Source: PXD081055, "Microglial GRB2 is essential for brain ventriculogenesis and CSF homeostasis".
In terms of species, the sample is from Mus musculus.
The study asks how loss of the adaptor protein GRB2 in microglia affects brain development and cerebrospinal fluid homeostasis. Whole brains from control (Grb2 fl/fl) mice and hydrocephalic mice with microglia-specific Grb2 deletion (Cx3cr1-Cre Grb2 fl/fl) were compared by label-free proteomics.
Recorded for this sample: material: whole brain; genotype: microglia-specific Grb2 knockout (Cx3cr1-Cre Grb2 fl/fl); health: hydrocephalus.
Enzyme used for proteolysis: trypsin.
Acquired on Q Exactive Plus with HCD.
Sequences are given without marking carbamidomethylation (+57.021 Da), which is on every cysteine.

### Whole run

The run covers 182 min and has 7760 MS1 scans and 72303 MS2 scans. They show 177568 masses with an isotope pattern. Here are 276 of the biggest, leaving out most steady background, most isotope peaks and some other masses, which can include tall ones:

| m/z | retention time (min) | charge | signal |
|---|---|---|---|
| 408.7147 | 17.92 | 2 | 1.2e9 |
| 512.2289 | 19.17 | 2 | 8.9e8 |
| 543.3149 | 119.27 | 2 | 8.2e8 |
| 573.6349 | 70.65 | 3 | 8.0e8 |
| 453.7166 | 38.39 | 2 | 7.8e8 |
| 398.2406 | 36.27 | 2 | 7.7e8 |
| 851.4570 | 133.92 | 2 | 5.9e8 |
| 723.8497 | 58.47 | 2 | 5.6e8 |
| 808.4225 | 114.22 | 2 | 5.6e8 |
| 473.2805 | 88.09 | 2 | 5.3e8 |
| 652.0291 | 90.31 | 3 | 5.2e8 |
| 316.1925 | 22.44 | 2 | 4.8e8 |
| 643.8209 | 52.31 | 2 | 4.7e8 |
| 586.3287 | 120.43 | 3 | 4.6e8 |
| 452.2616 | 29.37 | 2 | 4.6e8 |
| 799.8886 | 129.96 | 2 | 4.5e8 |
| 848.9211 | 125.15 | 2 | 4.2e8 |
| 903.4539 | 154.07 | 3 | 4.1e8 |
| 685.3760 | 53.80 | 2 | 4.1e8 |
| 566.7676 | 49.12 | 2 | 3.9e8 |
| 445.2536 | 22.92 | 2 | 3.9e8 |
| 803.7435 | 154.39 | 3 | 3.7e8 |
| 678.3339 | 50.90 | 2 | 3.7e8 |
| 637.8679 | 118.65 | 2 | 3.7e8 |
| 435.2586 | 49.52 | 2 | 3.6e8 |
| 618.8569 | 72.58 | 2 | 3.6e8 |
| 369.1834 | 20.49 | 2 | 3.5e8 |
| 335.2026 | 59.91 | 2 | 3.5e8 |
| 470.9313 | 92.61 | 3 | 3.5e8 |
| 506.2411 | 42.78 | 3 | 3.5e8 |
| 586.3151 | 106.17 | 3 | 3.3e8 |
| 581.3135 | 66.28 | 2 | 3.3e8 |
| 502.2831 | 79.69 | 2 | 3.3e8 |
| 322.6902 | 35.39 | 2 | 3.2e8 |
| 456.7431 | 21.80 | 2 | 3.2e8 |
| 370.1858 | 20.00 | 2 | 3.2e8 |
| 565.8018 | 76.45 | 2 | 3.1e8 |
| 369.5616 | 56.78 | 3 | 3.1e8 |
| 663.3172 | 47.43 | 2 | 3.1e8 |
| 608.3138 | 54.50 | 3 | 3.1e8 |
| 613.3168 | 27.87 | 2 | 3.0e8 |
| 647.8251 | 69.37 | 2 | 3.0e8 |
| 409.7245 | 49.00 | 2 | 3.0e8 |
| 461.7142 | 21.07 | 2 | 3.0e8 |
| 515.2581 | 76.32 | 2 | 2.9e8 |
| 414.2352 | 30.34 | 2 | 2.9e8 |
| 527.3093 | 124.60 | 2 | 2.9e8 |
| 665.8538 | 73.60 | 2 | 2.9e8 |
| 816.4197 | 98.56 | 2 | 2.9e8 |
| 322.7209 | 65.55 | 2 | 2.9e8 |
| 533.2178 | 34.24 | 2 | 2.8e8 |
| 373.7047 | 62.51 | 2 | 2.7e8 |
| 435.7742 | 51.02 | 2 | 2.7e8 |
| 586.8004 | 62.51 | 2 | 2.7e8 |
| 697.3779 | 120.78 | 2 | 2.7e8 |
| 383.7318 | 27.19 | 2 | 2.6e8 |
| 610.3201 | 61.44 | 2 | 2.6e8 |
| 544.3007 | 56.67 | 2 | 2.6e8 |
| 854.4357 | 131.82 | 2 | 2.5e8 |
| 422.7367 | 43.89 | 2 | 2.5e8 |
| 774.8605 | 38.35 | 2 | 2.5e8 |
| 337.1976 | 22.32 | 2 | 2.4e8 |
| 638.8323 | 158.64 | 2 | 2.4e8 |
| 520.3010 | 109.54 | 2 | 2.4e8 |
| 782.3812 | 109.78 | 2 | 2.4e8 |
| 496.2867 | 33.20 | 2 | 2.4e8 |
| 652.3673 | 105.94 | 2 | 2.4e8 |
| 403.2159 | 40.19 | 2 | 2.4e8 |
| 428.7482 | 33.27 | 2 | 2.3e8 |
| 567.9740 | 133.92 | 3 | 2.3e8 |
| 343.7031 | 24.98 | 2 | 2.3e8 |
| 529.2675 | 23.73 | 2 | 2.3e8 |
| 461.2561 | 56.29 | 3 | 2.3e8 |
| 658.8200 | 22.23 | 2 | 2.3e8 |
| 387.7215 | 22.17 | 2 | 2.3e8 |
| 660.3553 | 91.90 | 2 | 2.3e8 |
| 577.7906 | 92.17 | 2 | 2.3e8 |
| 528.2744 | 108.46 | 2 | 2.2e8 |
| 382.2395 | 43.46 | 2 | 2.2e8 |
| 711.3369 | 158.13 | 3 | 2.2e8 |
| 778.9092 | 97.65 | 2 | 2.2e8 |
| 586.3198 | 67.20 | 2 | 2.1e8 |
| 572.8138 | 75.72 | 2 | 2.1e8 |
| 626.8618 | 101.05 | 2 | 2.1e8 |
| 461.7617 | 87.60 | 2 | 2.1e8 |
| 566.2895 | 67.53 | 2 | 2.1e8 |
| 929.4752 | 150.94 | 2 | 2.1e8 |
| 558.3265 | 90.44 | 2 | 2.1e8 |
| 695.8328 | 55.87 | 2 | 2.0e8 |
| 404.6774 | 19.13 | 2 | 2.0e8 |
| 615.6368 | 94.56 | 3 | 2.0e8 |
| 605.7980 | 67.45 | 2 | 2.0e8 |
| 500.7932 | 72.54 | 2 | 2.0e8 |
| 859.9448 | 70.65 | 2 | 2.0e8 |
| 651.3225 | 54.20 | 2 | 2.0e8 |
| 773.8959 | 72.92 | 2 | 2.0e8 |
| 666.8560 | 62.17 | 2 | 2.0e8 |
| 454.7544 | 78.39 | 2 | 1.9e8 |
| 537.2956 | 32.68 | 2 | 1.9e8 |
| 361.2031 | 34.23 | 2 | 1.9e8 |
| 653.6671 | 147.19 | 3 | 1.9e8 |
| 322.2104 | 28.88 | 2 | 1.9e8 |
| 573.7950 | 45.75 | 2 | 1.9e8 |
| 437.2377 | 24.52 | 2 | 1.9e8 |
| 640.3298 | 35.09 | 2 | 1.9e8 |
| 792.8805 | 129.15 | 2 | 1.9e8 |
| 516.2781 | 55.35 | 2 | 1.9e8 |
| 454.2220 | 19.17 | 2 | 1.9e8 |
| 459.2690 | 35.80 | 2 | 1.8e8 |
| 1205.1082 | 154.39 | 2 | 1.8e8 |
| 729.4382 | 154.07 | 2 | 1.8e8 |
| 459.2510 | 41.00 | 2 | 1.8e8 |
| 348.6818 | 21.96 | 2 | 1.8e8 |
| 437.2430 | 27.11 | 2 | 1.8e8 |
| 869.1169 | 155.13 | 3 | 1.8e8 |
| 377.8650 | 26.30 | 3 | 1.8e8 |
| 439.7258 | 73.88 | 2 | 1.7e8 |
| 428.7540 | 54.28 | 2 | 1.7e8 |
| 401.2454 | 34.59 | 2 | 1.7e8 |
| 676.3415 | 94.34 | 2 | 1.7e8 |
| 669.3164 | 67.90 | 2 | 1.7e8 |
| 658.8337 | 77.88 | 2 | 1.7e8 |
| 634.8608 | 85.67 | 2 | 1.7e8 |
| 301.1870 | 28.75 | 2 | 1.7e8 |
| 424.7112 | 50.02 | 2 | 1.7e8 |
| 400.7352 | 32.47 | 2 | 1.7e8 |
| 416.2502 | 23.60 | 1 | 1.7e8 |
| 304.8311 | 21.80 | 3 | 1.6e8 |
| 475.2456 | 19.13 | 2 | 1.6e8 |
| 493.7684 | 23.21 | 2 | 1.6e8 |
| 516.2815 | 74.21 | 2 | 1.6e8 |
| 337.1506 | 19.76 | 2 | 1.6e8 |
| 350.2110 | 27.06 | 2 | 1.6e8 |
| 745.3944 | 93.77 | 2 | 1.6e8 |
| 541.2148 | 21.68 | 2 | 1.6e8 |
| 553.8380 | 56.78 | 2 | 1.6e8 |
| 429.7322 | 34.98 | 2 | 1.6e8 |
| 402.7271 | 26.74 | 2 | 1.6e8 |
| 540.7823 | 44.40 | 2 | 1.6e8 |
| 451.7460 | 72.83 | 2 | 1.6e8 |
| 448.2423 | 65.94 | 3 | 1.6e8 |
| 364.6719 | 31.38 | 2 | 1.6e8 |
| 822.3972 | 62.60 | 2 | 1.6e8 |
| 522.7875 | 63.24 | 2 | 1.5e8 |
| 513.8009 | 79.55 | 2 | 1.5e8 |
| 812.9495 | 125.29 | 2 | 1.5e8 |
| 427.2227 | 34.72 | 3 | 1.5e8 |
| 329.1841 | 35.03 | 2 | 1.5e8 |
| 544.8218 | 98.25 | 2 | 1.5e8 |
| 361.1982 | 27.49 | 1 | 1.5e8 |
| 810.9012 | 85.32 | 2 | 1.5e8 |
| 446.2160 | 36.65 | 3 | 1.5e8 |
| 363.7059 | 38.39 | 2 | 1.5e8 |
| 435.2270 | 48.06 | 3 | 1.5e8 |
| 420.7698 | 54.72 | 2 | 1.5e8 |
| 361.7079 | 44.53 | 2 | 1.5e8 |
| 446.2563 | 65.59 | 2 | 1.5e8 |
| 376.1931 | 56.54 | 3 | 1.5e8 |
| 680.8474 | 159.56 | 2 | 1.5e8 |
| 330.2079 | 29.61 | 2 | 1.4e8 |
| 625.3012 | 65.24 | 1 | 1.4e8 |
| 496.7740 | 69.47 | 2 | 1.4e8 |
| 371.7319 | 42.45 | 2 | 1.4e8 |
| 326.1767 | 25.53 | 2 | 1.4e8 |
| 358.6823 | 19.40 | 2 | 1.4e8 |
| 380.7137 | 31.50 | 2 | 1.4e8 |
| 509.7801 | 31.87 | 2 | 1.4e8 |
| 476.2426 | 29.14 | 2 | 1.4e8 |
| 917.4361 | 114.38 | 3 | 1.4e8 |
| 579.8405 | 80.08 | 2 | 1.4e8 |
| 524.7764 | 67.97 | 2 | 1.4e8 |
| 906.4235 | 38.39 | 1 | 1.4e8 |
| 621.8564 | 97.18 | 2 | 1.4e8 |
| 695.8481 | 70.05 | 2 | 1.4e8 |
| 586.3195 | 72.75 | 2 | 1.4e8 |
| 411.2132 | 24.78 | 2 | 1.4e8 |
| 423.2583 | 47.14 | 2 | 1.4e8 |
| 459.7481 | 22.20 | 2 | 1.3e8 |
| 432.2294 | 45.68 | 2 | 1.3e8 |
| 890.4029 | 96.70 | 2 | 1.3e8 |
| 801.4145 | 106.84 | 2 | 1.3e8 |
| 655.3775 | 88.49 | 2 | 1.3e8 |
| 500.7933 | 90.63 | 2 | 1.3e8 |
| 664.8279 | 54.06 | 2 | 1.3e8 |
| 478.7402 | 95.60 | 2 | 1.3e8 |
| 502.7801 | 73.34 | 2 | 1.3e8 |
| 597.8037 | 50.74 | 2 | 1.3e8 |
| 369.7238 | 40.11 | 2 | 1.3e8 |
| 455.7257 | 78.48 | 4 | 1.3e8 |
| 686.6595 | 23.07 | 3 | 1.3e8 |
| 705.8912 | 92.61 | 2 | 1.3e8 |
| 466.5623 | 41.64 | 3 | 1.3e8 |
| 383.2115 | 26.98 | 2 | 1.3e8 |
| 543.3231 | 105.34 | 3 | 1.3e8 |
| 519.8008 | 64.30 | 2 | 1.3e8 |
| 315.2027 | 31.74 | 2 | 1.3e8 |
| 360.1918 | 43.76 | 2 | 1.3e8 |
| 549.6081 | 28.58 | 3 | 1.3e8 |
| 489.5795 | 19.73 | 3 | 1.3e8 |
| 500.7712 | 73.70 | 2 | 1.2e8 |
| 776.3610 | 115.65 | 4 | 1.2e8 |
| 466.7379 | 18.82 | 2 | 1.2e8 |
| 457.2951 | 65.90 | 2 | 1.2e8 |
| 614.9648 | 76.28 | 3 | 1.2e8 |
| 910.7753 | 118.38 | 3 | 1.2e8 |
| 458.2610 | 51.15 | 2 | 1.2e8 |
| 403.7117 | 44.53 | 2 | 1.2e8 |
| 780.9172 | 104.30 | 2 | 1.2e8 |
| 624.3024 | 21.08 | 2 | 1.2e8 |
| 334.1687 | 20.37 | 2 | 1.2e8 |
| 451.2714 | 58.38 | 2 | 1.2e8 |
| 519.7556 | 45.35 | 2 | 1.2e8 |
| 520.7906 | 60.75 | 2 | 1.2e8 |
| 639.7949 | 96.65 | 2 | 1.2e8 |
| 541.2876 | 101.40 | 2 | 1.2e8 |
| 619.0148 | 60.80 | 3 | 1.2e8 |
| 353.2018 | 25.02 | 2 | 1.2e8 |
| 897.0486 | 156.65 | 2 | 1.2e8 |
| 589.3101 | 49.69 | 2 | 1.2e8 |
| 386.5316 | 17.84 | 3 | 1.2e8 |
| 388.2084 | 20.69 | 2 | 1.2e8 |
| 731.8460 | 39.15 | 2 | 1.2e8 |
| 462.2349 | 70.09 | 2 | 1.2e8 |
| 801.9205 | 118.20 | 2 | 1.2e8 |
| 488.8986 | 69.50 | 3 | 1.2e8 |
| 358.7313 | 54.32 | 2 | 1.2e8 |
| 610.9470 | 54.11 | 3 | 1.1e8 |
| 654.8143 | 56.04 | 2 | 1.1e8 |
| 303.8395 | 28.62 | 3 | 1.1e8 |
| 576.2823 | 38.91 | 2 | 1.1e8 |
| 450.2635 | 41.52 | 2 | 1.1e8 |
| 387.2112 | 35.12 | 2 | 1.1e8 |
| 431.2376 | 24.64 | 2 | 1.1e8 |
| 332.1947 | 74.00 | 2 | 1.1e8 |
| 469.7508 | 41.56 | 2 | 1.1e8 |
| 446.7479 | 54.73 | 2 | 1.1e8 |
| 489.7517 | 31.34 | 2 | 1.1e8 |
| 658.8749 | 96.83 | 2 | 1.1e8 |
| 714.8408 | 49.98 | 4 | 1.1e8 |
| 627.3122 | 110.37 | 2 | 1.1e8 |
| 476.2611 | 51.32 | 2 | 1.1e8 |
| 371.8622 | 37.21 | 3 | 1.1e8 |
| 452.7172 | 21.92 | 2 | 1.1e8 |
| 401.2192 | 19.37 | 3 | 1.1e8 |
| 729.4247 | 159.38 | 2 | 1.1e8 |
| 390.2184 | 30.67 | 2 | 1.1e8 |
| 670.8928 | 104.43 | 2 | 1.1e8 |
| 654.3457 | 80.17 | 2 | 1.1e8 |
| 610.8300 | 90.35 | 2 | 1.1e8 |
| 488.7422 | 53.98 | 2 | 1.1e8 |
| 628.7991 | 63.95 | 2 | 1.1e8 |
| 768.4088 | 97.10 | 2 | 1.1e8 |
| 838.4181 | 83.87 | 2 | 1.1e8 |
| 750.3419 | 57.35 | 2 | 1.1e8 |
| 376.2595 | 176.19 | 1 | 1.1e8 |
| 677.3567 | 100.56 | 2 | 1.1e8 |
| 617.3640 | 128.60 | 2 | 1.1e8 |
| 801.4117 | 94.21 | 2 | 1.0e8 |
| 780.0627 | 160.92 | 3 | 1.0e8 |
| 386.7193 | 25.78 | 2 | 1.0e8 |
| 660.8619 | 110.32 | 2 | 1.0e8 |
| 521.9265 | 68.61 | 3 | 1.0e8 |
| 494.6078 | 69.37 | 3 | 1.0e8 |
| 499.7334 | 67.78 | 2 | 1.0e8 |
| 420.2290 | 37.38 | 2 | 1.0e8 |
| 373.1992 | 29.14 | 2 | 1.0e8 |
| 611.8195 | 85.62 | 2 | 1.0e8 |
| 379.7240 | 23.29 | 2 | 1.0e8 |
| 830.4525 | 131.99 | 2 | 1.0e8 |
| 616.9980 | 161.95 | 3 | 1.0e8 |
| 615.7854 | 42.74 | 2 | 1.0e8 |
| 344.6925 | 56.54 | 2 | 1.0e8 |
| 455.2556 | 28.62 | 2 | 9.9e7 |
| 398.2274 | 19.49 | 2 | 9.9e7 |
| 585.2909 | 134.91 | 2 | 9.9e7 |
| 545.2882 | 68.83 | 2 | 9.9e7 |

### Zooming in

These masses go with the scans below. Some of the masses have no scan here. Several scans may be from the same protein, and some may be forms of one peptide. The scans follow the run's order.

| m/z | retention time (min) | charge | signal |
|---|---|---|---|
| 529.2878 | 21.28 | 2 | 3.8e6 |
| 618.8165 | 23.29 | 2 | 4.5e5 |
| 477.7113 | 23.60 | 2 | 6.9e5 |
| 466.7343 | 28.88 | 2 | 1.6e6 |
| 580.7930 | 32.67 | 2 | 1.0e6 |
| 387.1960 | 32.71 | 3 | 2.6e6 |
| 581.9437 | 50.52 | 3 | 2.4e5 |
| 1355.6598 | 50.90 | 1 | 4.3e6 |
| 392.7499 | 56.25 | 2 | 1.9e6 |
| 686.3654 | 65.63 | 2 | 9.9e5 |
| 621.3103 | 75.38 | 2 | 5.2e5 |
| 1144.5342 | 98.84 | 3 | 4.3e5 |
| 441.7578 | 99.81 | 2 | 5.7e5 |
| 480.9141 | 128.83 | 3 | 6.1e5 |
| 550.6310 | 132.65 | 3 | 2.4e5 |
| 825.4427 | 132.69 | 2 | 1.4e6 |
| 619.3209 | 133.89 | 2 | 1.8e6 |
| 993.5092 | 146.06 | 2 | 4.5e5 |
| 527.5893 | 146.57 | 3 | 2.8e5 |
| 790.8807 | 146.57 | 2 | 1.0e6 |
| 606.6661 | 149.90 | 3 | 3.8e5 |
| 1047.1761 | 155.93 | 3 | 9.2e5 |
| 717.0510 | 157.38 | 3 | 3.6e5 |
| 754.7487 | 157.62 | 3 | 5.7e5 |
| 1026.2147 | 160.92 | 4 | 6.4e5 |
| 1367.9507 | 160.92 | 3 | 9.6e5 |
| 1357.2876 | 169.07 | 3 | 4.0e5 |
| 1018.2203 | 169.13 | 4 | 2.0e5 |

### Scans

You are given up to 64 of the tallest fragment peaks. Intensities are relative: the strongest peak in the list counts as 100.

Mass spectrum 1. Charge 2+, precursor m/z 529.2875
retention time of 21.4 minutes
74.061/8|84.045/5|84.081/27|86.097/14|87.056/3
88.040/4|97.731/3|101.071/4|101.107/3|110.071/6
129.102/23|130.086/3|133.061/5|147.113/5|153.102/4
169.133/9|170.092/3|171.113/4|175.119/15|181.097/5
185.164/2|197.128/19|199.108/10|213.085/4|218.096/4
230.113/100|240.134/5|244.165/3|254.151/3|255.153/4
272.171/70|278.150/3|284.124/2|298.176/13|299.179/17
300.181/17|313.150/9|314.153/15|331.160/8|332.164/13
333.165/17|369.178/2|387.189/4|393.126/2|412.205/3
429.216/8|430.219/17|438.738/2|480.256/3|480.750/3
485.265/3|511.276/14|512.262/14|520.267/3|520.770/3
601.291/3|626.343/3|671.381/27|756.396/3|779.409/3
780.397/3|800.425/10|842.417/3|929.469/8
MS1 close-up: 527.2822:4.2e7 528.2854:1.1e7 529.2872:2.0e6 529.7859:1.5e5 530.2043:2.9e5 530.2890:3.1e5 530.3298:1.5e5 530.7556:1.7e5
Best hit: KEEPGGLATR
How sure: 0.90
Source protein: RasGAP-activating-like protein 1 (Rasal1, Q9Z268)
Fragment assignments:
74.06  imm. T
84.05  imm. E-18
84.08  imm. K-17
86.10  imm. L/I
101.11  a1
175.12  y1
240.13  b2-18
369.18  b3-18
387.19  b3
520.77  precursor-17^2
671.38  y7
800.43  y8
929.47  y9

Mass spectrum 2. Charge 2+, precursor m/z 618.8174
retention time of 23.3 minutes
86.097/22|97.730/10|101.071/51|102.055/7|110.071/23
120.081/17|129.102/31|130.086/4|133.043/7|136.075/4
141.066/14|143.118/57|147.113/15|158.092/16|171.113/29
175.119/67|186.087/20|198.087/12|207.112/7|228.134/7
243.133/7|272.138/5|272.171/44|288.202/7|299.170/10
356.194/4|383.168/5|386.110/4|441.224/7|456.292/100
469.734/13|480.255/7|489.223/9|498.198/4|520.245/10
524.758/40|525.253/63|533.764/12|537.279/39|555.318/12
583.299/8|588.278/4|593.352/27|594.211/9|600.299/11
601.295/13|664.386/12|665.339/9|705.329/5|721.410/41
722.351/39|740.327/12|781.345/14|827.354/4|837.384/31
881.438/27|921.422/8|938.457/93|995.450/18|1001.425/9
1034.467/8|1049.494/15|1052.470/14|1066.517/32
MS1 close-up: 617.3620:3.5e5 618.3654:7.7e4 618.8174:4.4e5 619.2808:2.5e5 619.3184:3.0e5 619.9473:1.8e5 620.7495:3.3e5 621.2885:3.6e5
Best hit: AVQGCGAHPAIR
How sure: 0.99
Source protein: Neurofibromin (Nf1, Q04690)
Fragment assignments:
86.10  imm. L/I
101.07  imm. Q
110.07  imm. H
133.04  imm. C(cam)
143.12  a2
158.09  y1-17
171.11  b2
175.12  y1
228.13  int(VQ)
288.20  y2
299.17  b3
356.19  b4
441.22  y8^2
456.29  y4
469.73  y9^2
525.25  y10-17^2
533.76  y10^2
583.30  y11^2
593.35  y5
664.39  y6
721.41  y7
781.35  b8
881.44  y8
938.46  y9
1049.49  y10-17
1066.52  y10
Further peaks fit a co-eluting peptide: GGAGGTDGQGGTFR, 2+, precursor 619.28. Ions: b3 186.09, y4 480.26, y5 537.28, y6 665.34, y8 837.38, y10 995.45, y11 1052.47

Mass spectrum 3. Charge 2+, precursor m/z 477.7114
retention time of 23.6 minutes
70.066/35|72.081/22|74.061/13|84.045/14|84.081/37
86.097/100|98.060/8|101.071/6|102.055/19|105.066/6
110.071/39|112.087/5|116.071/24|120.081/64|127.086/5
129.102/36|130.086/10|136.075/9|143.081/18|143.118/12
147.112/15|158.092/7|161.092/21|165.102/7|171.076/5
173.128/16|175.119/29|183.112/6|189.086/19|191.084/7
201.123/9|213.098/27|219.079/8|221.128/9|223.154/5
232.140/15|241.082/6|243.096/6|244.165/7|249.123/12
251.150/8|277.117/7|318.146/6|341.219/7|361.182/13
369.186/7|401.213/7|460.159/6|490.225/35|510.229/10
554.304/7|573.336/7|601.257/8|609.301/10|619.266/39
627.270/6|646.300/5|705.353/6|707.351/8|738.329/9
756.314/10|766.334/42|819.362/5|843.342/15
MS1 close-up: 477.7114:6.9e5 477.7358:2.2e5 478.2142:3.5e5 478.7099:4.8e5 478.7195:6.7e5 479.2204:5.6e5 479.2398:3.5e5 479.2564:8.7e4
Best hit: STFEEEGR
How sure: 0.99
Source protein: Rab3 GTPase-activating protein catalytic subunit (Rab3gap1, Q80UJ7)
Fragment assignments:
74.06  imm. T
84.05  imm. E-18
102.06  imm. E
112.09  imm. R-17
120.08  imm. F
158.09  y1-17
161.09  a2
171.08  b2-18
175.12  y1
189.09  b2
232.14  y2
318.15  b3-18
361.18  y3
490.23  y4
601.26  y5-18
619.27  y5
766.33  y6

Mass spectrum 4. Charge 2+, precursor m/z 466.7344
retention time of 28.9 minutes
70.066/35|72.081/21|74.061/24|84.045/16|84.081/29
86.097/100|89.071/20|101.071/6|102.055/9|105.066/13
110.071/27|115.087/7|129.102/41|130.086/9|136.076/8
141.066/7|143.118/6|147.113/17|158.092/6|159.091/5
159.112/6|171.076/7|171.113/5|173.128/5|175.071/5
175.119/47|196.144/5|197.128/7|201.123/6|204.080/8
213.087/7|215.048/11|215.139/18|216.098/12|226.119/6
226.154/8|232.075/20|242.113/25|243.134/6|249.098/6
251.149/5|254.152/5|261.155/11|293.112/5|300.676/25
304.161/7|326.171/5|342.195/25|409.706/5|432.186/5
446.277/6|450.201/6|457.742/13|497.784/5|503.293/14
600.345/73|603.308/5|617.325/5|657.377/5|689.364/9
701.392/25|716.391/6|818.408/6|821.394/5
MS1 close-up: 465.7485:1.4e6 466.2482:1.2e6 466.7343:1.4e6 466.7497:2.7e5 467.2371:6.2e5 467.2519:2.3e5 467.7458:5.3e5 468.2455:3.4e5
Best hit: ACTPGASLR
How sure: 0.99
Source protein: Neurofibromin (Nf1, Q04690)
Fragment assignments:
70.07  imm. P
74.06  imm. T
86.10  imm. L/I
158.09  y1-17
173.13  int(SL-28)
175.12  y1
201.12  int(SL)
204.08  a2
216.10  int(GAS)
226.12  int(PGA)
232.08  b2
300.68  y6^2
342.20  y7-18^2
503.29  y5
600.35  y6
701.39  y7

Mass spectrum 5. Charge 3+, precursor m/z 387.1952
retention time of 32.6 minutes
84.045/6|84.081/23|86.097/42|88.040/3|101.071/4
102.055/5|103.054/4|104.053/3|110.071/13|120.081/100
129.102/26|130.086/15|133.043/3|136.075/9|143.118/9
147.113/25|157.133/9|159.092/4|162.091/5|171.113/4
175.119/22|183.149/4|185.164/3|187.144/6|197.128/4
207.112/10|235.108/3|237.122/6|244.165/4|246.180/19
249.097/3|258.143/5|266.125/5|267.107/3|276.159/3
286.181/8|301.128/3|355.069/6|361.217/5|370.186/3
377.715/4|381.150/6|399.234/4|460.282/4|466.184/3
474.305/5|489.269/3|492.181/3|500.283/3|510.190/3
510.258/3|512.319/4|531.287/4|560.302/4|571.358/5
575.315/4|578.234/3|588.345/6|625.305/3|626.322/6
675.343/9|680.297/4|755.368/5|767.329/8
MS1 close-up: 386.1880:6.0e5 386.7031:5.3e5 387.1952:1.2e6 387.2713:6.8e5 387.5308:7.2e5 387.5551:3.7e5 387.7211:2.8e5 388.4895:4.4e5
Best hit: FSGIEHQDVK
How sure: 0.99
Source protein: RasGAP-activating-like protein 1 (Rasal1, Q9Z268)
Fragment assignments:
84.05  imm. E-18
84.08  imm. K-17
86.10  imm. L/I
88.04  imm. D
101.07  imm. Q
102.06  imm. E
110.07  imm. H
120.08  imm. F
129.10  y1-18
130.09  y1-17
143.12  int(GI-28)
147.11  y1
171.11  int(GI)
207.11  a2
235.11  b2
246.18  y2
249.10  int(EH-18)
258.14  int(SGI)
266.13  int(HQ)
267.11  int(EH)
381.15  int(HQD)
489.27  y4
510.19  int(EHQD)
626.32  y5
755.37  y6

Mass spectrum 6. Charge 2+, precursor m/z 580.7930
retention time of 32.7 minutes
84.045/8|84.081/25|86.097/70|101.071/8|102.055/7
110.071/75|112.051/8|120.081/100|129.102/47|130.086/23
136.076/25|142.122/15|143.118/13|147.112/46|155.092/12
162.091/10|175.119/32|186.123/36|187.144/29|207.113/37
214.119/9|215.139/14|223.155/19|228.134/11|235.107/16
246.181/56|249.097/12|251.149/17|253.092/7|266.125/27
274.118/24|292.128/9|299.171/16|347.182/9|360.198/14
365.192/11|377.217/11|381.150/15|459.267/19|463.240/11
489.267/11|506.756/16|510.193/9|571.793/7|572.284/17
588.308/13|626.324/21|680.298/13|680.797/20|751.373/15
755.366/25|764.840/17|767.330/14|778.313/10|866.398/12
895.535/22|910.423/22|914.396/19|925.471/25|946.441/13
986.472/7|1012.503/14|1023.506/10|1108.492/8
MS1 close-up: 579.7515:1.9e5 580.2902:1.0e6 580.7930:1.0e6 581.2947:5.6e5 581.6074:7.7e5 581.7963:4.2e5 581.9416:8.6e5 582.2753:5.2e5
Best hit: FSGIEHQDVK via the M+1 peak
How sure: 0.99
Source protein: RasGAP-activating-like protein 1 (Rasal1, Q9Z268)
Fragment assignments:
84.05  imm. E-18
84.08  imm. K-17
86.10  imm. L/I
101.07  imm. Q
102.06  imm. E
110.07  imm. H
120.08  imm. F
129.10  y1-18
130.09  y1-17
147.11  y1
207.11  a2
235.11  b2
246.18  y2
266.13  int(HQ)
274.12  b3-18
292.13  b3
381.15  int(HQD)
463.24  y8^2
489.27  y4
506.76  y9^2
510.19  int(EHQD)
626.32  y5
755.37  y6
914.40  b8
925.47  y8
1012.50  y9

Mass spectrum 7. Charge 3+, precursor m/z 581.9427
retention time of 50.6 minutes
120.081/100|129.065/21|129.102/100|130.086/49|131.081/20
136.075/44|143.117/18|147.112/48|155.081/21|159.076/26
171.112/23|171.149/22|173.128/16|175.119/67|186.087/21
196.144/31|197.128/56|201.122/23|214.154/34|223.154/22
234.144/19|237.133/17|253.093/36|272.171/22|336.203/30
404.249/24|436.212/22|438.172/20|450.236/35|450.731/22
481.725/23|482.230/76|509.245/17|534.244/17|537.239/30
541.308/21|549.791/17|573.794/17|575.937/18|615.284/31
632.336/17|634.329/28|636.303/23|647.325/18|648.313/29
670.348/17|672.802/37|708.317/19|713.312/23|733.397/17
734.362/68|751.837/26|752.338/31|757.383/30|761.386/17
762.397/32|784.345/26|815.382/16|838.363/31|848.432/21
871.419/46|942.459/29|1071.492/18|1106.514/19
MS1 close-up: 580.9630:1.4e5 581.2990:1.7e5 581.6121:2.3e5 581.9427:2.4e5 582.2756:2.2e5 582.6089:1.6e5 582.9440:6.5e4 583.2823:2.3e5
Best hit: QLSADSAEAHSLNMNR
How sure: 0.99
Source protein: Serine/threonine-protein kinase SIK3 (Sik3, Q6P4S6)
Fragment assignments:
175.12  y1
214.15  a2
436.21  y7^2
534.24  y4
575.94  precursor-18^3
615.28  y11^2
647.33  y5
672.80  y12^2
708.32  y13^2
734.36  y6
751.84  y14^2
752.34  y14^2 13C
784.35  b8-18
871.42  y7
942.46  y8
1071.49  y9

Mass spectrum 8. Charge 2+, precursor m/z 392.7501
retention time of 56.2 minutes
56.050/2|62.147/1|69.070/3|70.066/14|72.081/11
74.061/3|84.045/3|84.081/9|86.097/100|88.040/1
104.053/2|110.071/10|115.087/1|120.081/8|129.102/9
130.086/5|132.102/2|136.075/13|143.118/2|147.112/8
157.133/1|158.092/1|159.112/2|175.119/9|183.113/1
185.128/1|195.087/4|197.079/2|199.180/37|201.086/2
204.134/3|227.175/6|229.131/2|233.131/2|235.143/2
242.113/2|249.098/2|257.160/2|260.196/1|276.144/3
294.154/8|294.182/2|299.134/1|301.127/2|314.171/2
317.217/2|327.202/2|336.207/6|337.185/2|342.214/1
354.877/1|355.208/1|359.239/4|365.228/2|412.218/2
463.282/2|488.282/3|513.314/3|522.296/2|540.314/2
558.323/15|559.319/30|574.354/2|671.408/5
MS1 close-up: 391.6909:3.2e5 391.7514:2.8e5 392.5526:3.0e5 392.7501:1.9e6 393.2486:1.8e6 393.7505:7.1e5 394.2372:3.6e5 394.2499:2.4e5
Best hit: LIGPSLGK
How sure: 0.90
Other contenders: ILKPGEK [0.05]
More than one sequence is compatible with the scan.
Source protein: Rab3 GTPase-activating protein catalytic subunit (Rab3gap1, Q80UJ7)
Fragment assignments, taking the likeliest candidate:
70.07  imm. P
84.08  imm. K-17
86.10  imm. L/I
129.10  y1-18
130.09  y1-17
147.11  y1
199.18  a2
204.13  y2
227.18  b2
242.11  int(GPS)
317.22  y3
327.20  y7-18^2
336.21  y7^2
540.31  y6-18
558.32  y6
671.41  y7

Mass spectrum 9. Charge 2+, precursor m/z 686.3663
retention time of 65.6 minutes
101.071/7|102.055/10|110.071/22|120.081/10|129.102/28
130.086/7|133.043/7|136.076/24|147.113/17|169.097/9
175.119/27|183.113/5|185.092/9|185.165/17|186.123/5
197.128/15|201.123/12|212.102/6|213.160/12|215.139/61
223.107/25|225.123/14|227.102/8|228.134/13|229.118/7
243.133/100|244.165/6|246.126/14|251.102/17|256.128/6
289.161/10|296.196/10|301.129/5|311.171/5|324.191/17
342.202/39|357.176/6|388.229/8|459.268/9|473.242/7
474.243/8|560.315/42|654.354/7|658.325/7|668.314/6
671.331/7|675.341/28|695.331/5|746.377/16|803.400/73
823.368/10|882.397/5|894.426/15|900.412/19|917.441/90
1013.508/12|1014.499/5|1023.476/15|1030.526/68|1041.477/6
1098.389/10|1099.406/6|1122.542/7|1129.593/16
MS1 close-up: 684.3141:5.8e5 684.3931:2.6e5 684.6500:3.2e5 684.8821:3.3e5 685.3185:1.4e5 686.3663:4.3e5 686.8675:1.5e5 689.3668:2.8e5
Best hit: ELVLNGADTAVNR
How sure: 0.99
Source protein: Probable E3 ubiquitin-protein ligase HERC4 (Herc4, Q6PAV2)
Fragment assignments:
102.06  a1
175.12  y1
185.17  int(LV-28)
213.16  int(LV)
215.14  a2
225.12  b2-18
228.13  int(LN)
243.13  b2
289.16  y2
324.19  b3-18
342.20  b3
388.23  y3
459.27  y4
560.32  y5
675.34  y6
746.38  y7
803.40  y8
900.41  y9-17
917.44  y9
1013.51  y10-17
1030.53  y10
1129.59  y11

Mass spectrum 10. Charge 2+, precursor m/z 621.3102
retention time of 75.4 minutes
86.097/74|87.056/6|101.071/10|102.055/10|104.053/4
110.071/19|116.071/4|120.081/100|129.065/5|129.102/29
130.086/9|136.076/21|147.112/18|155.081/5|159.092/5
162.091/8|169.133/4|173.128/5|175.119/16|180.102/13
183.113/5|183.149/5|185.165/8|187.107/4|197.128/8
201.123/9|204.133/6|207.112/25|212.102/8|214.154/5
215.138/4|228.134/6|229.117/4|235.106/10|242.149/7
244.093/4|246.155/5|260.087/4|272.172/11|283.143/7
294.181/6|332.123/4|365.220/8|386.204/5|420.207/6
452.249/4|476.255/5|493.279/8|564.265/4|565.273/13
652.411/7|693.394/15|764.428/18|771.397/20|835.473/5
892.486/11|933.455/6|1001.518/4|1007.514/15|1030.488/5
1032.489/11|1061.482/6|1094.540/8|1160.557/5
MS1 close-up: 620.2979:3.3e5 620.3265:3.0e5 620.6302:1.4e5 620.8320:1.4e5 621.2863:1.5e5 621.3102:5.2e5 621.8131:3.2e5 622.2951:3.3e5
Best hit: FSDGAASIQAFK
How sure: 0.99
Source protein: Serine/threonine-protein kinase SIK3 (Sik3, Q6P4S6)
Fragment assignments:
86.10  imm. L/I
101.07  imm. Q
120.08  imm. F
129.07  int(GA)
129.10  y1-18
130.09  y1-17
147.11  y1
173.13  int(SI-28)
183.11  int(SI-18)
201.12  int(SI)
207.11  a2
214.15  int(IQ-28)
235.11  b2
242.15  int(IQ)
244.09  int(DGA)
260.09  int(SDG)
294.18  y2
332.12  b3-18
365.22  y3
476.26  y4-17
493.28  y4
693.39  y6
764.43  y7
835.47  y8
892.49  y9
1007.51  y10
1094.54  y11

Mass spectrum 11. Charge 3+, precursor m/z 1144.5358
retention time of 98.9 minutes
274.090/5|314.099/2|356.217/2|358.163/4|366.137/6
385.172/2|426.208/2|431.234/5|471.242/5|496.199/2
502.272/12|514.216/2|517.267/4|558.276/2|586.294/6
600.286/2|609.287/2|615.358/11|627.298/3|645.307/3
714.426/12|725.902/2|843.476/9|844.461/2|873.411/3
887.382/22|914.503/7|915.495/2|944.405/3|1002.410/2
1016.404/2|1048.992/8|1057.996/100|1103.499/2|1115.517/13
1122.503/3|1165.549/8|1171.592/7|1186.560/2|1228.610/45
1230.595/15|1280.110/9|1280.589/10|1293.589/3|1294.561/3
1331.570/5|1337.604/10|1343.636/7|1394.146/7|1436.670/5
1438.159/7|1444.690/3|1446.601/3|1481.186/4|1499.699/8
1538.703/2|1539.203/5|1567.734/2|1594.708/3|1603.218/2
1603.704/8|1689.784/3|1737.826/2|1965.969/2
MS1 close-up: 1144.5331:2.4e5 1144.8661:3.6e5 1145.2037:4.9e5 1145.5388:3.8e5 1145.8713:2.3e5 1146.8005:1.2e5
Best hit: LLEDSSLDTEVDPGRDSSATDGPCAEVLAQQR
How sure: 0.99
Source protein: RasGAP-activating-like protein 1 (Rasal1, Q9Z268)
Fragment assignments:
356.22  b3
358.16  int(LED)
426.21  int(DPGR)
431.23  y3
471.24  b4
502.27  y4
558.28  b5
586.29  y10^2
615.36  y5
627.30  b6-18
645.31  b6
714.43  y6
843.48  y7
873.41  b8
914.50  y8
1048.99  y20-18^2
1058.00  y20^2
1103.50  b10
1115.52  y21^2
1122.50  b22-17^2
1171.59  y10
1228.61  y11
1280.11  y24^2
1337.60  y25^2
1343.64  y12
1394.15  y26^2
1444.69  y13
1481.19  y28^2
1538.70  y29^2
1539.20  y29^2 13C
1594.71  y30-17^2
1603.22  y30^2
1689.78  y16

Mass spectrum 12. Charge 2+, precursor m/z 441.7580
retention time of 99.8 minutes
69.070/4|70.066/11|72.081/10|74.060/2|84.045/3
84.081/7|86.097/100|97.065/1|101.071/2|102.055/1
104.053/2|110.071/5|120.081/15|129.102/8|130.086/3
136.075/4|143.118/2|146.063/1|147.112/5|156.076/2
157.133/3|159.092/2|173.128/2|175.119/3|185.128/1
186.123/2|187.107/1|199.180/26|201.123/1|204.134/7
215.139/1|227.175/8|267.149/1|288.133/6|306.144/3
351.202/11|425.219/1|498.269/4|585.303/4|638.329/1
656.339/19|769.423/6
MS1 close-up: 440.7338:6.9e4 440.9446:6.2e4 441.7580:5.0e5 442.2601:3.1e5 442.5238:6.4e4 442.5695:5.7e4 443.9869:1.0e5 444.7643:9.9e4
Best hit: ILASFFGK
How sure: 0.99
Source protein: Kynurenine--oxoglutarate transaminase 1 (Kyat1, Q8BTY1)
Fragment assignments:
84.08  imm. K-17
86.10  imm. L/I
120.08  imm. F
129.10  y1-18
130.09  y1-17
147.11  y1
157.13  int(LA-28)
185.13  int(LA)
186.12  y2-18
187.11  y2-17
199.18  a2
204.13  y2
227.18  b2
288.13  int(ASF-18)
306.14  int(ASF)
351.20  y3
498.27  y4
585.30  y5
638.33  y6-18
656.34  y6
769.42  y7

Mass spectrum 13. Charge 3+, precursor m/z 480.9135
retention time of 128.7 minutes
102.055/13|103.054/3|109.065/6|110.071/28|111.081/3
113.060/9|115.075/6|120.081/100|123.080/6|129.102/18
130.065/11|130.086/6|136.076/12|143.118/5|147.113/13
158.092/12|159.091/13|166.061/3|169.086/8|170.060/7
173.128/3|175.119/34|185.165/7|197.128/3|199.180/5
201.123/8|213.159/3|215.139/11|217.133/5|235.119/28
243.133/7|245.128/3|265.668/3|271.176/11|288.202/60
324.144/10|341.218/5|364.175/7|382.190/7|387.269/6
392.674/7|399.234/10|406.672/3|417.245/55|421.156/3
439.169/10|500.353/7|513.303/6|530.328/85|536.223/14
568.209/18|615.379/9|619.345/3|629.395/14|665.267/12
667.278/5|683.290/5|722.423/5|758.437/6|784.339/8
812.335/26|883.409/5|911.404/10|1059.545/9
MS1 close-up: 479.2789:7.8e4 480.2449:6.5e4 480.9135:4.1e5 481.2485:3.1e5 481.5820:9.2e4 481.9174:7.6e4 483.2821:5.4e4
Best hit: FPHWDEVLELR
How sure: 0.99
Source protein: RasGAP-activating-like protein 1 (Rasal1, Q9Z268)
Fragment assignments:
102.06  imm. E
110.07  imm. H
120.08  imm. F
158.09  y1-17
159.09  imm. W
175.12  y1
185.17  int(VL-28)
213.16  int(VL)
215.14  int(LE-28)
217.13  a2
235.12  int(PH)
243.13  int(LE)
245.13  b2
265.67  y4^2
271.18  y2-17
288.20  y2
324.14  int(HW)
364.18  b3-18
382.19  b3
399.23  y3-18
406.67  b6^2
417.25  y3
439.17  int(HWD)
513.30  y4-17
530.33  y4
536.22  int(PHWD)
629.40  y5
665.27  int(PHWDE)
683.29  b5
758.44  y6
784.34  a6
812.34  b6
883.41  a7
911.40  b7
1059.55  y8

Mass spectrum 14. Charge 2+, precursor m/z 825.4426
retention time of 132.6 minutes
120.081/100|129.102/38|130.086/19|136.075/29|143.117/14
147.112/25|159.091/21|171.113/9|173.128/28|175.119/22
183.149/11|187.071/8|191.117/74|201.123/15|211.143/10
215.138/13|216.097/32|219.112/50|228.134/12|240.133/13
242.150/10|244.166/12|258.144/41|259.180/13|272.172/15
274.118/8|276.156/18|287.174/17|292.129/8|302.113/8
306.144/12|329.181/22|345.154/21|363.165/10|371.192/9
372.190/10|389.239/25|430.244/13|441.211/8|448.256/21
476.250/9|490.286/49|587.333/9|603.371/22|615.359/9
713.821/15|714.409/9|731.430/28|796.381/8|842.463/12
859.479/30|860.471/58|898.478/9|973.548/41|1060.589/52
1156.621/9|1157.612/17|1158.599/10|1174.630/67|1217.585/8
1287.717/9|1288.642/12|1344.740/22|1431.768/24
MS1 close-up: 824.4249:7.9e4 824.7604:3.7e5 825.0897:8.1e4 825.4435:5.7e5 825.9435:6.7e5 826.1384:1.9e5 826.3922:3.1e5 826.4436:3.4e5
Best hit: AFSGLNSLEQLTLEK
How sure: 0.99
Source protein: Leucine-rich repeat and immunoglobulin-like domain-containing nogo receptor-interacting protein 1 (Lingo1, Q9D1T0)
Fragment assignments:
120.08  imm. F
129.10  y1-18
130.09  y1-17
143.12  int(GL-28)
147.11  y1
171.11  int(GL)
173.13  int(SL-28)
191.12  a2
201.12  int(SL)
215.14  int(LT)
219.11  b2
228.13  int(LN)
242.15  int(QL)
258.14  y2-18
274.12  int(FSG-18)
276.16  y2
292.13  int(FSG)
306.14  b3
345.15  b4-18
363.17  b4
371.19  int(LEQ)
372.19  int(SGLN)
389.24  y3
448.26  a5
476.25  b5
490.29  y4
603.37  y5
714.41  y6-17
731.43  y6
842.46  y7-18
860.47  y7
973.55  y8
1060.59  y9
1156.62  y10-18
1157.61  y10-17
1174.63  y10
1287.72  y11
1344.74  y12
1431.77  y13

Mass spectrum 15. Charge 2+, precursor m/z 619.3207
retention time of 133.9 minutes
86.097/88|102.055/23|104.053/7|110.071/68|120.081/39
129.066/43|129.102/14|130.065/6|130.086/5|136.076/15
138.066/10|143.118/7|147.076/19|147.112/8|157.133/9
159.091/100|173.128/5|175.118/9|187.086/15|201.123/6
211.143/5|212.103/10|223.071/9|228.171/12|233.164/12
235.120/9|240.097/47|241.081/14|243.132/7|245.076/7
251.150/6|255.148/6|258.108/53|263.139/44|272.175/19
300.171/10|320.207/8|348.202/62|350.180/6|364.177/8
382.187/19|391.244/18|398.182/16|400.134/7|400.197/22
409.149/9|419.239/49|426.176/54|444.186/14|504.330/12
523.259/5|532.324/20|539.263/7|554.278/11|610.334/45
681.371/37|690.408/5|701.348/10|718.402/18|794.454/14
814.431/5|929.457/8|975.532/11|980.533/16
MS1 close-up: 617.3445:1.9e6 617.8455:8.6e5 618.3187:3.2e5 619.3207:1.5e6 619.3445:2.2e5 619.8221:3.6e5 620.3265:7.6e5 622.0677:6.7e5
Best hit: EQWLAPLHPF
How sure: 0.99
Source protein: RasGAP-activating-like protein 1 (Rasal1, Q9Z268)
Fragment assignments:
86.10  imm. L/I
102.06  a1
110.07  imm. H
120.08  imm. F
159.09  imm. W
211.14  int(PL)
235.12  int(HP)
240.10  b2-18
241.08  b2-17
251.15  int(LH)
258.11  b2
263.14  y2
272.18  int(WL-28)
300.17  int(WL)
348.20  int(PLH)
382.19  y3-18
400.20  y3
419.24  int(APLH)
426.18  b3-18
444.19  b3
539.26  b4-18
610.33  y5
681.37  y6
794.45  y7
980.53  y8

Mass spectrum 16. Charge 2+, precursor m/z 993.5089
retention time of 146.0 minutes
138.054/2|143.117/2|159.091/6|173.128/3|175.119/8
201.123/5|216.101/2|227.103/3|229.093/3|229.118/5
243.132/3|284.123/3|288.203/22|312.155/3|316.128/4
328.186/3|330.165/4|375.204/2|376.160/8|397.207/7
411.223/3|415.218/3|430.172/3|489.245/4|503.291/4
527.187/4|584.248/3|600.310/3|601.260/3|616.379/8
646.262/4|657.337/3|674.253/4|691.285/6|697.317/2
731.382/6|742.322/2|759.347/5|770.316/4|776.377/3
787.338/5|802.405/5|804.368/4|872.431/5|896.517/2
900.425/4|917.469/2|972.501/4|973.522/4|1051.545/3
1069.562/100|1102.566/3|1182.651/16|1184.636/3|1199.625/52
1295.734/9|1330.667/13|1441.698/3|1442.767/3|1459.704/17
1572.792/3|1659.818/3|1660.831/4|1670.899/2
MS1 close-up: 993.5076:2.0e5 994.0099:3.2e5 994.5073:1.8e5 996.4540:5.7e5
Best hit: WENNFLIPGLASGSPDLR
How sure: 0.99
Source protein: Rab3 GTPase-activating protein catalytic subunit (Rab3gap1, Q80UJ7)
Fragment assignments:
159.09  imm. W
175.12  y1
201.12  int(DL-28)
229.09  int(NN)
229.12  int(DL)
288.20  y2
316.13  b2
375.20  int(NFL)
376.16  int(NNF)
430.17  b3
489.25  int(NNFL)
527.19  b4-17
674.25  b5-17
691.29  b5
776.38  a6
787.34  b6-17
802.41  y8
804.37  b6
900.43  b7-17
972.50  y10
1051.55  y11-18
1069.56  y11
1182.65  y12
1295.73  y13
1670.90  y16

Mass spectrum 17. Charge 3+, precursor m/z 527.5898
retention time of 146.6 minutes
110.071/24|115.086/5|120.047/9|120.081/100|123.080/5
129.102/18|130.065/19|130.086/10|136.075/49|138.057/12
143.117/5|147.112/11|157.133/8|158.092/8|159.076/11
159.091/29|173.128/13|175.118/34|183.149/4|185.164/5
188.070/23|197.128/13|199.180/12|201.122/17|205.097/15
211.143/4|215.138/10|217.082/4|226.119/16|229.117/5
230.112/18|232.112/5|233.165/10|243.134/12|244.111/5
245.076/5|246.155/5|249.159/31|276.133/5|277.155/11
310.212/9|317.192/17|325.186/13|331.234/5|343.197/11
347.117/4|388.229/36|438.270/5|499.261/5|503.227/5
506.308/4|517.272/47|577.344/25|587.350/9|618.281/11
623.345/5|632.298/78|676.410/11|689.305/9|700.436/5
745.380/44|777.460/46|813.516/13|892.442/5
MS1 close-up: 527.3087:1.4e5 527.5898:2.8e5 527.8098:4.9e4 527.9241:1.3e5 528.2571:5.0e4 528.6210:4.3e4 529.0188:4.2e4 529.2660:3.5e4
Best hit: TGALCWFLDEAAAR
How sure: 0.99
Source protein: 6-phosphogluconolactonase (Pgls, Q9CQ60)
Fragment assignments:
120.08  imm. F
158.09  y1-17
159.08  b2
159.09  imm. W
175.12  y1
201.12  int(LD-28)
217.08  int(DE-28)
229.12  int(LD)
230.11  b3
245.08  int(DE)
246.16  y2
317.19  y3
325.19  b4-18
343.20  b4
347.12  int(CW)
388.23  y4
499.26  y5-18
503.23  b5
517.27  y5
632.30  y6
689.31  b6
745.38  y7
892.44  y8

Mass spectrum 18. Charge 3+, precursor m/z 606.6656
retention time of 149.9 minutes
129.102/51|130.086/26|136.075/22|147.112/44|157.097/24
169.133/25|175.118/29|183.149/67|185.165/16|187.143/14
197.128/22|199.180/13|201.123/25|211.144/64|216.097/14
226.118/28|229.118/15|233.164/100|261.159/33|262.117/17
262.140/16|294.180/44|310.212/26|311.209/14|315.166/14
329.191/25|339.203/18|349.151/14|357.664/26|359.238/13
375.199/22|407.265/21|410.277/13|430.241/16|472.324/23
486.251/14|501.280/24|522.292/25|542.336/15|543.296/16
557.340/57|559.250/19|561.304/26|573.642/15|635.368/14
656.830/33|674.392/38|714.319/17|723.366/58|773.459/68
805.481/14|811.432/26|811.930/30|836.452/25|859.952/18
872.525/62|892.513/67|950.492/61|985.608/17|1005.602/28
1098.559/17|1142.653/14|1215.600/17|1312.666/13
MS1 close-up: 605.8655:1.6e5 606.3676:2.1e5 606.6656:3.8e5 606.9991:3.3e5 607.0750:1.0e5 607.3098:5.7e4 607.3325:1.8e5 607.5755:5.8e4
Best hit: VPSQYTHLSGLLDIFK
How sure: 0.99
Source protein: Rab3 GTPase-activating protein catalytic subunit (Rab3gap1, Q80UJ7)
Fragment assignments:
129.10  y1-18
130.09  y1-17
136.08  imm. Y
147.11  y1
169.13  a2
197.13  b2
294.18  y2
407.27  y3
522.29  y4
573.64  y15^3
714.32  int(PSQYTH)
805.48  y7
811.43  y14^2
811.93  y14^2 13C
859.95  y15^2
892.51  y8
1005.60  y9
1142.65  y10

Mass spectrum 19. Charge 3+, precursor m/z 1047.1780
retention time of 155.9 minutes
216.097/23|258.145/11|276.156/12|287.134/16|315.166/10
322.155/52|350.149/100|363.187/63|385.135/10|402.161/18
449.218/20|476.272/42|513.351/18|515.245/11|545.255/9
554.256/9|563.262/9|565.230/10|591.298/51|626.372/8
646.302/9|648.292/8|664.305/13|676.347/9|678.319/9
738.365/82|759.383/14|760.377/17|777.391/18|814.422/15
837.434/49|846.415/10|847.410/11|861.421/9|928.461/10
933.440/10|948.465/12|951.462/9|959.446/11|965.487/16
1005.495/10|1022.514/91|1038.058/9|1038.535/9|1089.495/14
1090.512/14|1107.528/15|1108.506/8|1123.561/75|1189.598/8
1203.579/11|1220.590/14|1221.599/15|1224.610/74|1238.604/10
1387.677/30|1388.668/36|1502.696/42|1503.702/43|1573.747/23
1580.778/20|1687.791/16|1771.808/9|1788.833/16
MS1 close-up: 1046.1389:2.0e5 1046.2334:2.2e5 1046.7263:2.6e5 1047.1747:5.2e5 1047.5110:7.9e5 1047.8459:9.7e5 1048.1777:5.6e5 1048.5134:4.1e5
Best hit: YWVNTLSSSSLLTNADYTTGQVFDLSEK
How sure: 0.99
Source protein: COP9 signalosome complex subunit 5 (Cops5, O35864)
Fragment assignments:
216.10  int(NT)
258.15  y2-18
276.16  y2
287.13  int(TNA)
315.17  int(VNT)
322.16  a2
350.15  b2
363.19  y3
402.16  int(TNAD)
449.22  b3
476.27  y4
545.26  b4-18
563.26  b4
591.30  y5
646.30  b5-18
664.31  b5
738.37  y6
759.38  b6-18
777.39  b6
837.43  y7
846.42  b7-18
933.44  b8-18
948.47  y8-17
951.46  b8
965.49  y8
1005.50  y9-17
1022.51  y9
1108.51  b10-17
1123.56  y10
1220.59  b11-18
1221.60  b11-18 13C
1224.61  y11
1238.60  b11
1387.68  y12
1502.70  y13
1503.70  y13 13C
1573.75  y14
1687.79  y15
1771.81  y16-17
1788.83  y16

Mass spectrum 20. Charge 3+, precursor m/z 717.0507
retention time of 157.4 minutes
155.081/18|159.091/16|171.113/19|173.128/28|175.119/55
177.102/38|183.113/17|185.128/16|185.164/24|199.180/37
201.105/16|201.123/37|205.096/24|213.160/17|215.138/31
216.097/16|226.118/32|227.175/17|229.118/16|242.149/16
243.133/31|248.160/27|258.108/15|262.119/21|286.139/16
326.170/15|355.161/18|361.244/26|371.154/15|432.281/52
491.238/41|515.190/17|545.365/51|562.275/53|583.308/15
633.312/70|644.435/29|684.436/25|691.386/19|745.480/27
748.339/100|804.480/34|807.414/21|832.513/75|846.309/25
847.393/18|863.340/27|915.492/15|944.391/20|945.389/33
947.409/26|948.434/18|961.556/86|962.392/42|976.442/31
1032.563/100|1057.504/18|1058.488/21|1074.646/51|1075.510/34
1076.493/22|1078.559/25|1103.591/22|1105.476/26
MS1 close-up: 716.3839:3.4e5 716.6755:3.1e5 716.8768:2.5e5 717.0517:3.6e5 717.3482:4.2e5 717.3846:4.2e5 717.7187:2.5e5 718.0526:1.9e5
Best hit: GPDTYNSQVLIESTVIALTK
How sure: 0.99
Source protein: Neurofibromin (Nf1, Q04690)
Fragment assignments:
155.08  b2
248.16  y2
361.24  y3
371.15  b4
432.28  y4
545.37  y5
644.44  y6
745.48  y7
832.51  y8
945.39  b9-17
961.56  y9
1074.65  y10
1075.51  b10

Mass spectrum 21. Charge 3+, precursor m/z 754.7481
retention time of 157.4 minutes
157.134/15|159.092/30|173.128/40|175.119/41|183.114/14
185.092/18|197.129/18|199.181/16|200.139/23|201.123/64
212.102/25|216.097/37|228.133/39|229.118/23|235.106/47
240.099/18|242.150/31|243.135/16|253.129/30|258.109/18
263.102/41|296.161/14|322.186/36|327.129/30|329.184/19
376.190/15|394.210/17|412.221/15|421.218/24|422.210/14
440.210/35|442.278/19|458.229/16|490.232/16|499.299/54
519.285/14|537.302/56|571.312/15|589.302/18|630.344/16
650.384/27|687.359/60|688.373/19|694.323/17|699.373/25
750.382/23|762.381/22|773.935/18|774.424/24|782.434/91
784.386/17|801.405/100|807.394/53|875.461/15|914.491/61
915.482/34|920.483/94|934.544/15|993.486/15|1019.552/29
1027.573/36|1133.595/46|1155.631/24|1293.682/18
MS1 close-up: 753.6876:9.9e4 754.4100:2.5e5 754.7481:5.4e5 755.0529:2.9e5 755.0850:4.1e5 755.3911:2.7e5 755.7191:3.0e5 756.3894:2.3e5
Best hit: EQSLLQPPTLQLLNGMGPLGR
How sure: 0.99
Source protein: Serine/threonine-protein kinase SIK3 (Sik3, Q6P4S6)
Fragment assignments:
175.12  y1
240.10  b2-18
258.11  b2
296.16  int(PPT)
327.13  b3-18
329.18  int(QSL)
440.21  b4-18
442.28  y4
458.23  b4
499.30  y5
537.30  int(PPTLQ)
571.31  b5
630.34  y6
650.38  int(PPTLQL)
687.36  y7
699.37  b6
773.94  y15-17^2
782.43  y15^2
784.39  y8-17
801.41  y8
875.46  b8-18
914.49  y9
1027.57  y10
1155.63  y11

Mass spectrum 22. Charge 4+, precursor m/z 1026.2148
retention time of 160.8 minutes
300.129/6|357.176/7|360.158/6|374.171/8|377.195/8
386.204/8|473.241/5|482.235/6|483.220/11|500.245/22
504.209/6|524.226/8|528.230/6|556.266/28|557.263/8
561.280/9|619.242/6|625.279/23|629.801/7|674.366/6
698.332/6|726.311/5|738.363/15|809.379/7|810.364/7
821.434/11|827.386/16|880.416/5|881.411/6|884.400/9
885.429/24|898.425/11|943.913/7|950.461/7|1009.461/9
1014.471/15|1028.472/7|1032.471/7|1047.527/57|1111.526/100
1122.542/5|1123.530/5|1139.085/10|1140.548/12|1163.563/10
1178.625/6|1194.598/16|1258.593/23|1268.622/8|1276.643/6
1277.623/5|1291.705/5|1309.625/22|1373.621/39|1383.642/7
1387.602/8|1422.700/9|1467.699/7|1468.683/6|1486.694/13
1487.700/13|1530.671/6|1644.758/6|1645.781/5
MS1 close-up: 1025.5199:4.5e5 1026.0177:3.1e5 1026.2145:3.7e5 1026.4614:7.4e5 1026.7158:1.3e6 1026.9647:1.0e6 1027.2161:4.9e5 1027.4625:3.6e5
Best hit: SLGQNPTEAELQDM[+15.9949]INEVDADGNGTIDFPEFLTM[+15.9949]MAR
How sure: 0.90
Other contenders: SLGQNPTEAELQDM[+15.9949]INEVDADGNGTIDFPEFLTMM[+15.9949]AR [0.05]
The peaks do not settle the modification site.
Source protein: Calmodulin-1 (Calm1, P0DP26)
Fragment assignments, taking the likeliest candidate:
300.13  int(GQN)
357.18  int(LQD)
374.17  int(FPE)
377.20  y3
386.20  b4
473.24  int(IDFP)
482.24  b5-18
483.22  b5-17
500.25  b5
504.21  int(LQDM[+15.9949])
524.23  y4
528.23  int(PTEAE)
556.27  y9^2
561.28  y5-64
625.28  y5
629.80  y10^2
674.37  y6-64
738.36  y6
809.38  b8-18
810.36  b8-17
821.43  y7-64
827.39  b8
880.42  b9-18
885.43  y7
898.43  b9
1009.46  b10-18
1014.47  y8
1047.53  y9-64
1111.53  y9
1122.54  b11-18
1123.53  b11-17
1140.55  b11
1194.60  y10-64
1258.59  y10
1309.63  y11-64
1373.62  y11
1383.64  b13
1422.70  y12-64
1468.68  y12-18
1486.69  y12
1487.70  y12 13C
1530.67  b14

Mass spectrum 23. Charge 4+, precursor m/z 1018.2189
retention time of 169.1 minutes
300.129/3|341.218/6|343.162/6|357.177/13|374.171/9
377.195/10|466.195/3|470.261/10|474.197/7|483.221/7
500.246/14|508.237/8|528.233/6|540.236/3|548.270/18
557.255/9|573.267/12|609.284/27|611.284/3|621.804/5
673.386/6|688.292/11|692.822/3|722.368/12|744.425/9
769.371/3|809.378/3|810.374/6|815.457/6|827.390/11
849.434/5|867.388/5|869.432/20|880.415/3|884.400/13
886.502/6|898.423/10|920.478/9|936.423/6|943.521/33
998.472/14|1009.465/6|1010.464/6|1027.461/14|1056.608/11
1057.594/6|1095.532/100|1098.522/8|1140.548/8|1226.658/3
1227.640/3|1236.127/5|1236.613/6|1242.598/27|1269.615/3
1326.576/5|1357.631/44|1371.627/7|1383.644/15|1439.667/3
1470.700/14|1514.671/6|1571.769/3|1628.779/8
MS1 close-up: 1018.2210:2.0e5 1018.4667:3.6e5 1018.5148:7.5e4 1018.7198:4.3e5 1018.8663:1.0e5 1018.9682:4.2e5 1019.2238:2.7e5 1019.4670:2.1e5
Compared with scan 22, this peptide measures about 31.98 Da lighter. Shared peaks include scan 22's b5, b8, b9, b11, b13 and y3.
Best hit: SLGQNPTEAELQDMINEVDADGNGTIDFPEFLTMMAR
How sure: 0.99
Source protein: Calmodulin-1 (Calm1, P0DP26)
Fragment assignments:
300.13  int(GQN)
343.16  int(NEV)
357.18  int(LQD)
374.17  int(FPE)
377.20  y3
483.22  b5-17
500.25  b5
508.24  y4
528.23  int(PTEAE)
548.27  y9^2
609.28  y5
621.80  y10^2
722.37  y6
809.38  b8-18
810.37  b8-17
827.39  b8
869.43  y7
880.42  b9-18
898.42  b9
998.47  y8
1009.47  b10-18
1010.46  b10-18 13C
1027.46  b10
1095.53  y9
1140.55  b11
1242.60  y10
1357.63  y11
1383.64  b13
1470.70  y12
1514.67  b14
1571.77  y13
1628.78  y14

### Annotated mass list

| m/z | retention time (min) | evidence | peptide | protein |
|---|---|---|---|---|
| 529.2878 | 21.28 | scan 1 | KEEPGGLATR | Rasal1 |
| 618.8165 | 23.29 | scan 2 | AVQGCGAHPAIR | Nf1 |
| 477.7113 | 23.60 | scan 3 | STFEEEGR | Rab3gap1 |
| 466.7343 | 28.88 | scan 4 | ACTPGASLR | Nf1 |
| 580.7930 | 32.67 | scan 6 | FSGIEHQDVK via the M+1 peak | Rasal1 |
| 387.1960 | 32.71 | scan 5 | FSGIEHQDVK | Rasal1 |
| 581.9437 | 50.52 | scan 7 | QLSADSAEAHSLNMNR | Sik3 |
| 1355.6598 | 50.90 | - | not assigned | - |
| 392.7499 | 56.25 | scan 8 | LIGPSLGK | Rab3gap1 |
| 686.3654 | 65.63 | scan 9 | ELVLNGADTAVNR | Herc4 |
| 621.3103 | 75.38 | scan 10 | FSDGAASIQAFK | Sik3 |
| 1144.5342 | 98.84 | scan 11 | LLEDSSLDTEVDPGRDSSATDGPCAEVLAQQR | Rasal1 |
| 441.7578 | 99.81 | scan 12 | ILASFFGK | Kyat1 |
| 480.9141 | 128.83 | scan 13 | FPHWDEVLELR | Rasal1 |
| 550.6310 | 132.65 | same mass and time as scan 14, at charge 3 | AFSGLNSLEQLTLEK | Lingo1 |
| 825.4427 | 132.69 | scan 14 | AFSGLNSLEQLTLEK | Lingo1 |
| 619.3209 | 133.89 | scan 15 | EQWLAPLHPF | Rasal1 |
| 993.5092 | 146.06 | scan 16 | WENNFLIPGLASGSPDLR | Rab3gap1 |
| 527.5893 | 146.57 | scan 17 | TGALCWFLDEAAAR | Pgls |
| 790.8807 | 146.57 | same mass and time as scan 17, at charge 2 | TGALCWFLDEAAAR | Pgls |
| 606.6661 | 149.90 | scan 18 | VPSQYTHLSGLLDIFK | Rab3gap1 |
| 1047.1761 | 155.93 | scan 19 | YWVNTLSSSSLLTNADYTTGQVFDLSEK | Cops5 |
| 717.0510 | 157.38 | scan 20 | GPDTYNSQVLIESTVIALTK | Nf1 |
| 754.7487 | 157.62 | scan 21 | EQSLLQPPTLQLLNGMGPLGR | Sik3 |
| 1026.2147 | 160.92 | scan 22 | SLGQNPTEAELQDM[+15.9949]INEVDADGNGTIDFPEFLTM[+15.9949]MAR (site uncertain) | Calm1 |
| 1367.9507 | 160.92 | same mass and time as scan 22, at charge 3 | SLGQNPTEAELQDM[+15.9949]INEVDADGNGTIDFPEFLTM[+15.9949]MAR (site uncertain) | Calm1 |
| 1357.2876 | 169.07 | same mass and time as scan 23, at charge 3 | SLGQNPTEAELQDMINEVDADGNGTIDFPEFLTMMAR | Calm1 |
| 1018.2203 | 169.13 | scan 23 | SLGQNPTEAELQDMINEVDADGNGTIDFPEFLTMMAR | Calm1 |

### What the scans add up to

- Scans 1, 5, 6, 11, 13 and 15: 5 peptides of RasGAP-activating-like protein 1 (Rasal1, Q9Z268). These scans cover residues 177-187, 451-460, 520-529, 576-585 and 744-775 of its 799 residues.
- Scans 2, 4 and 20: 3 peptides of Neurofibromin (Nf1, Q04690). These scans cover residues 450-461, 653-661 and 2283-2302 of its 2841 residues.
- Scans 3, 8, 16 and 18: 4 peptides of Rab3 GTPase-activating protein catalytic subunit (Rab3gap1, Q80UJ7). These scans cover residues 39-46, 198-213, 348-355 and 491-508 of its 981 residues.
- Scans 7, 10 and 21: 3 peptides of Serine/threonine-protein kinase SIK3 (Sik3, Q6P4S6). These scans cover residues 528-548, 673-684 and 912-927 of its 1369 residues.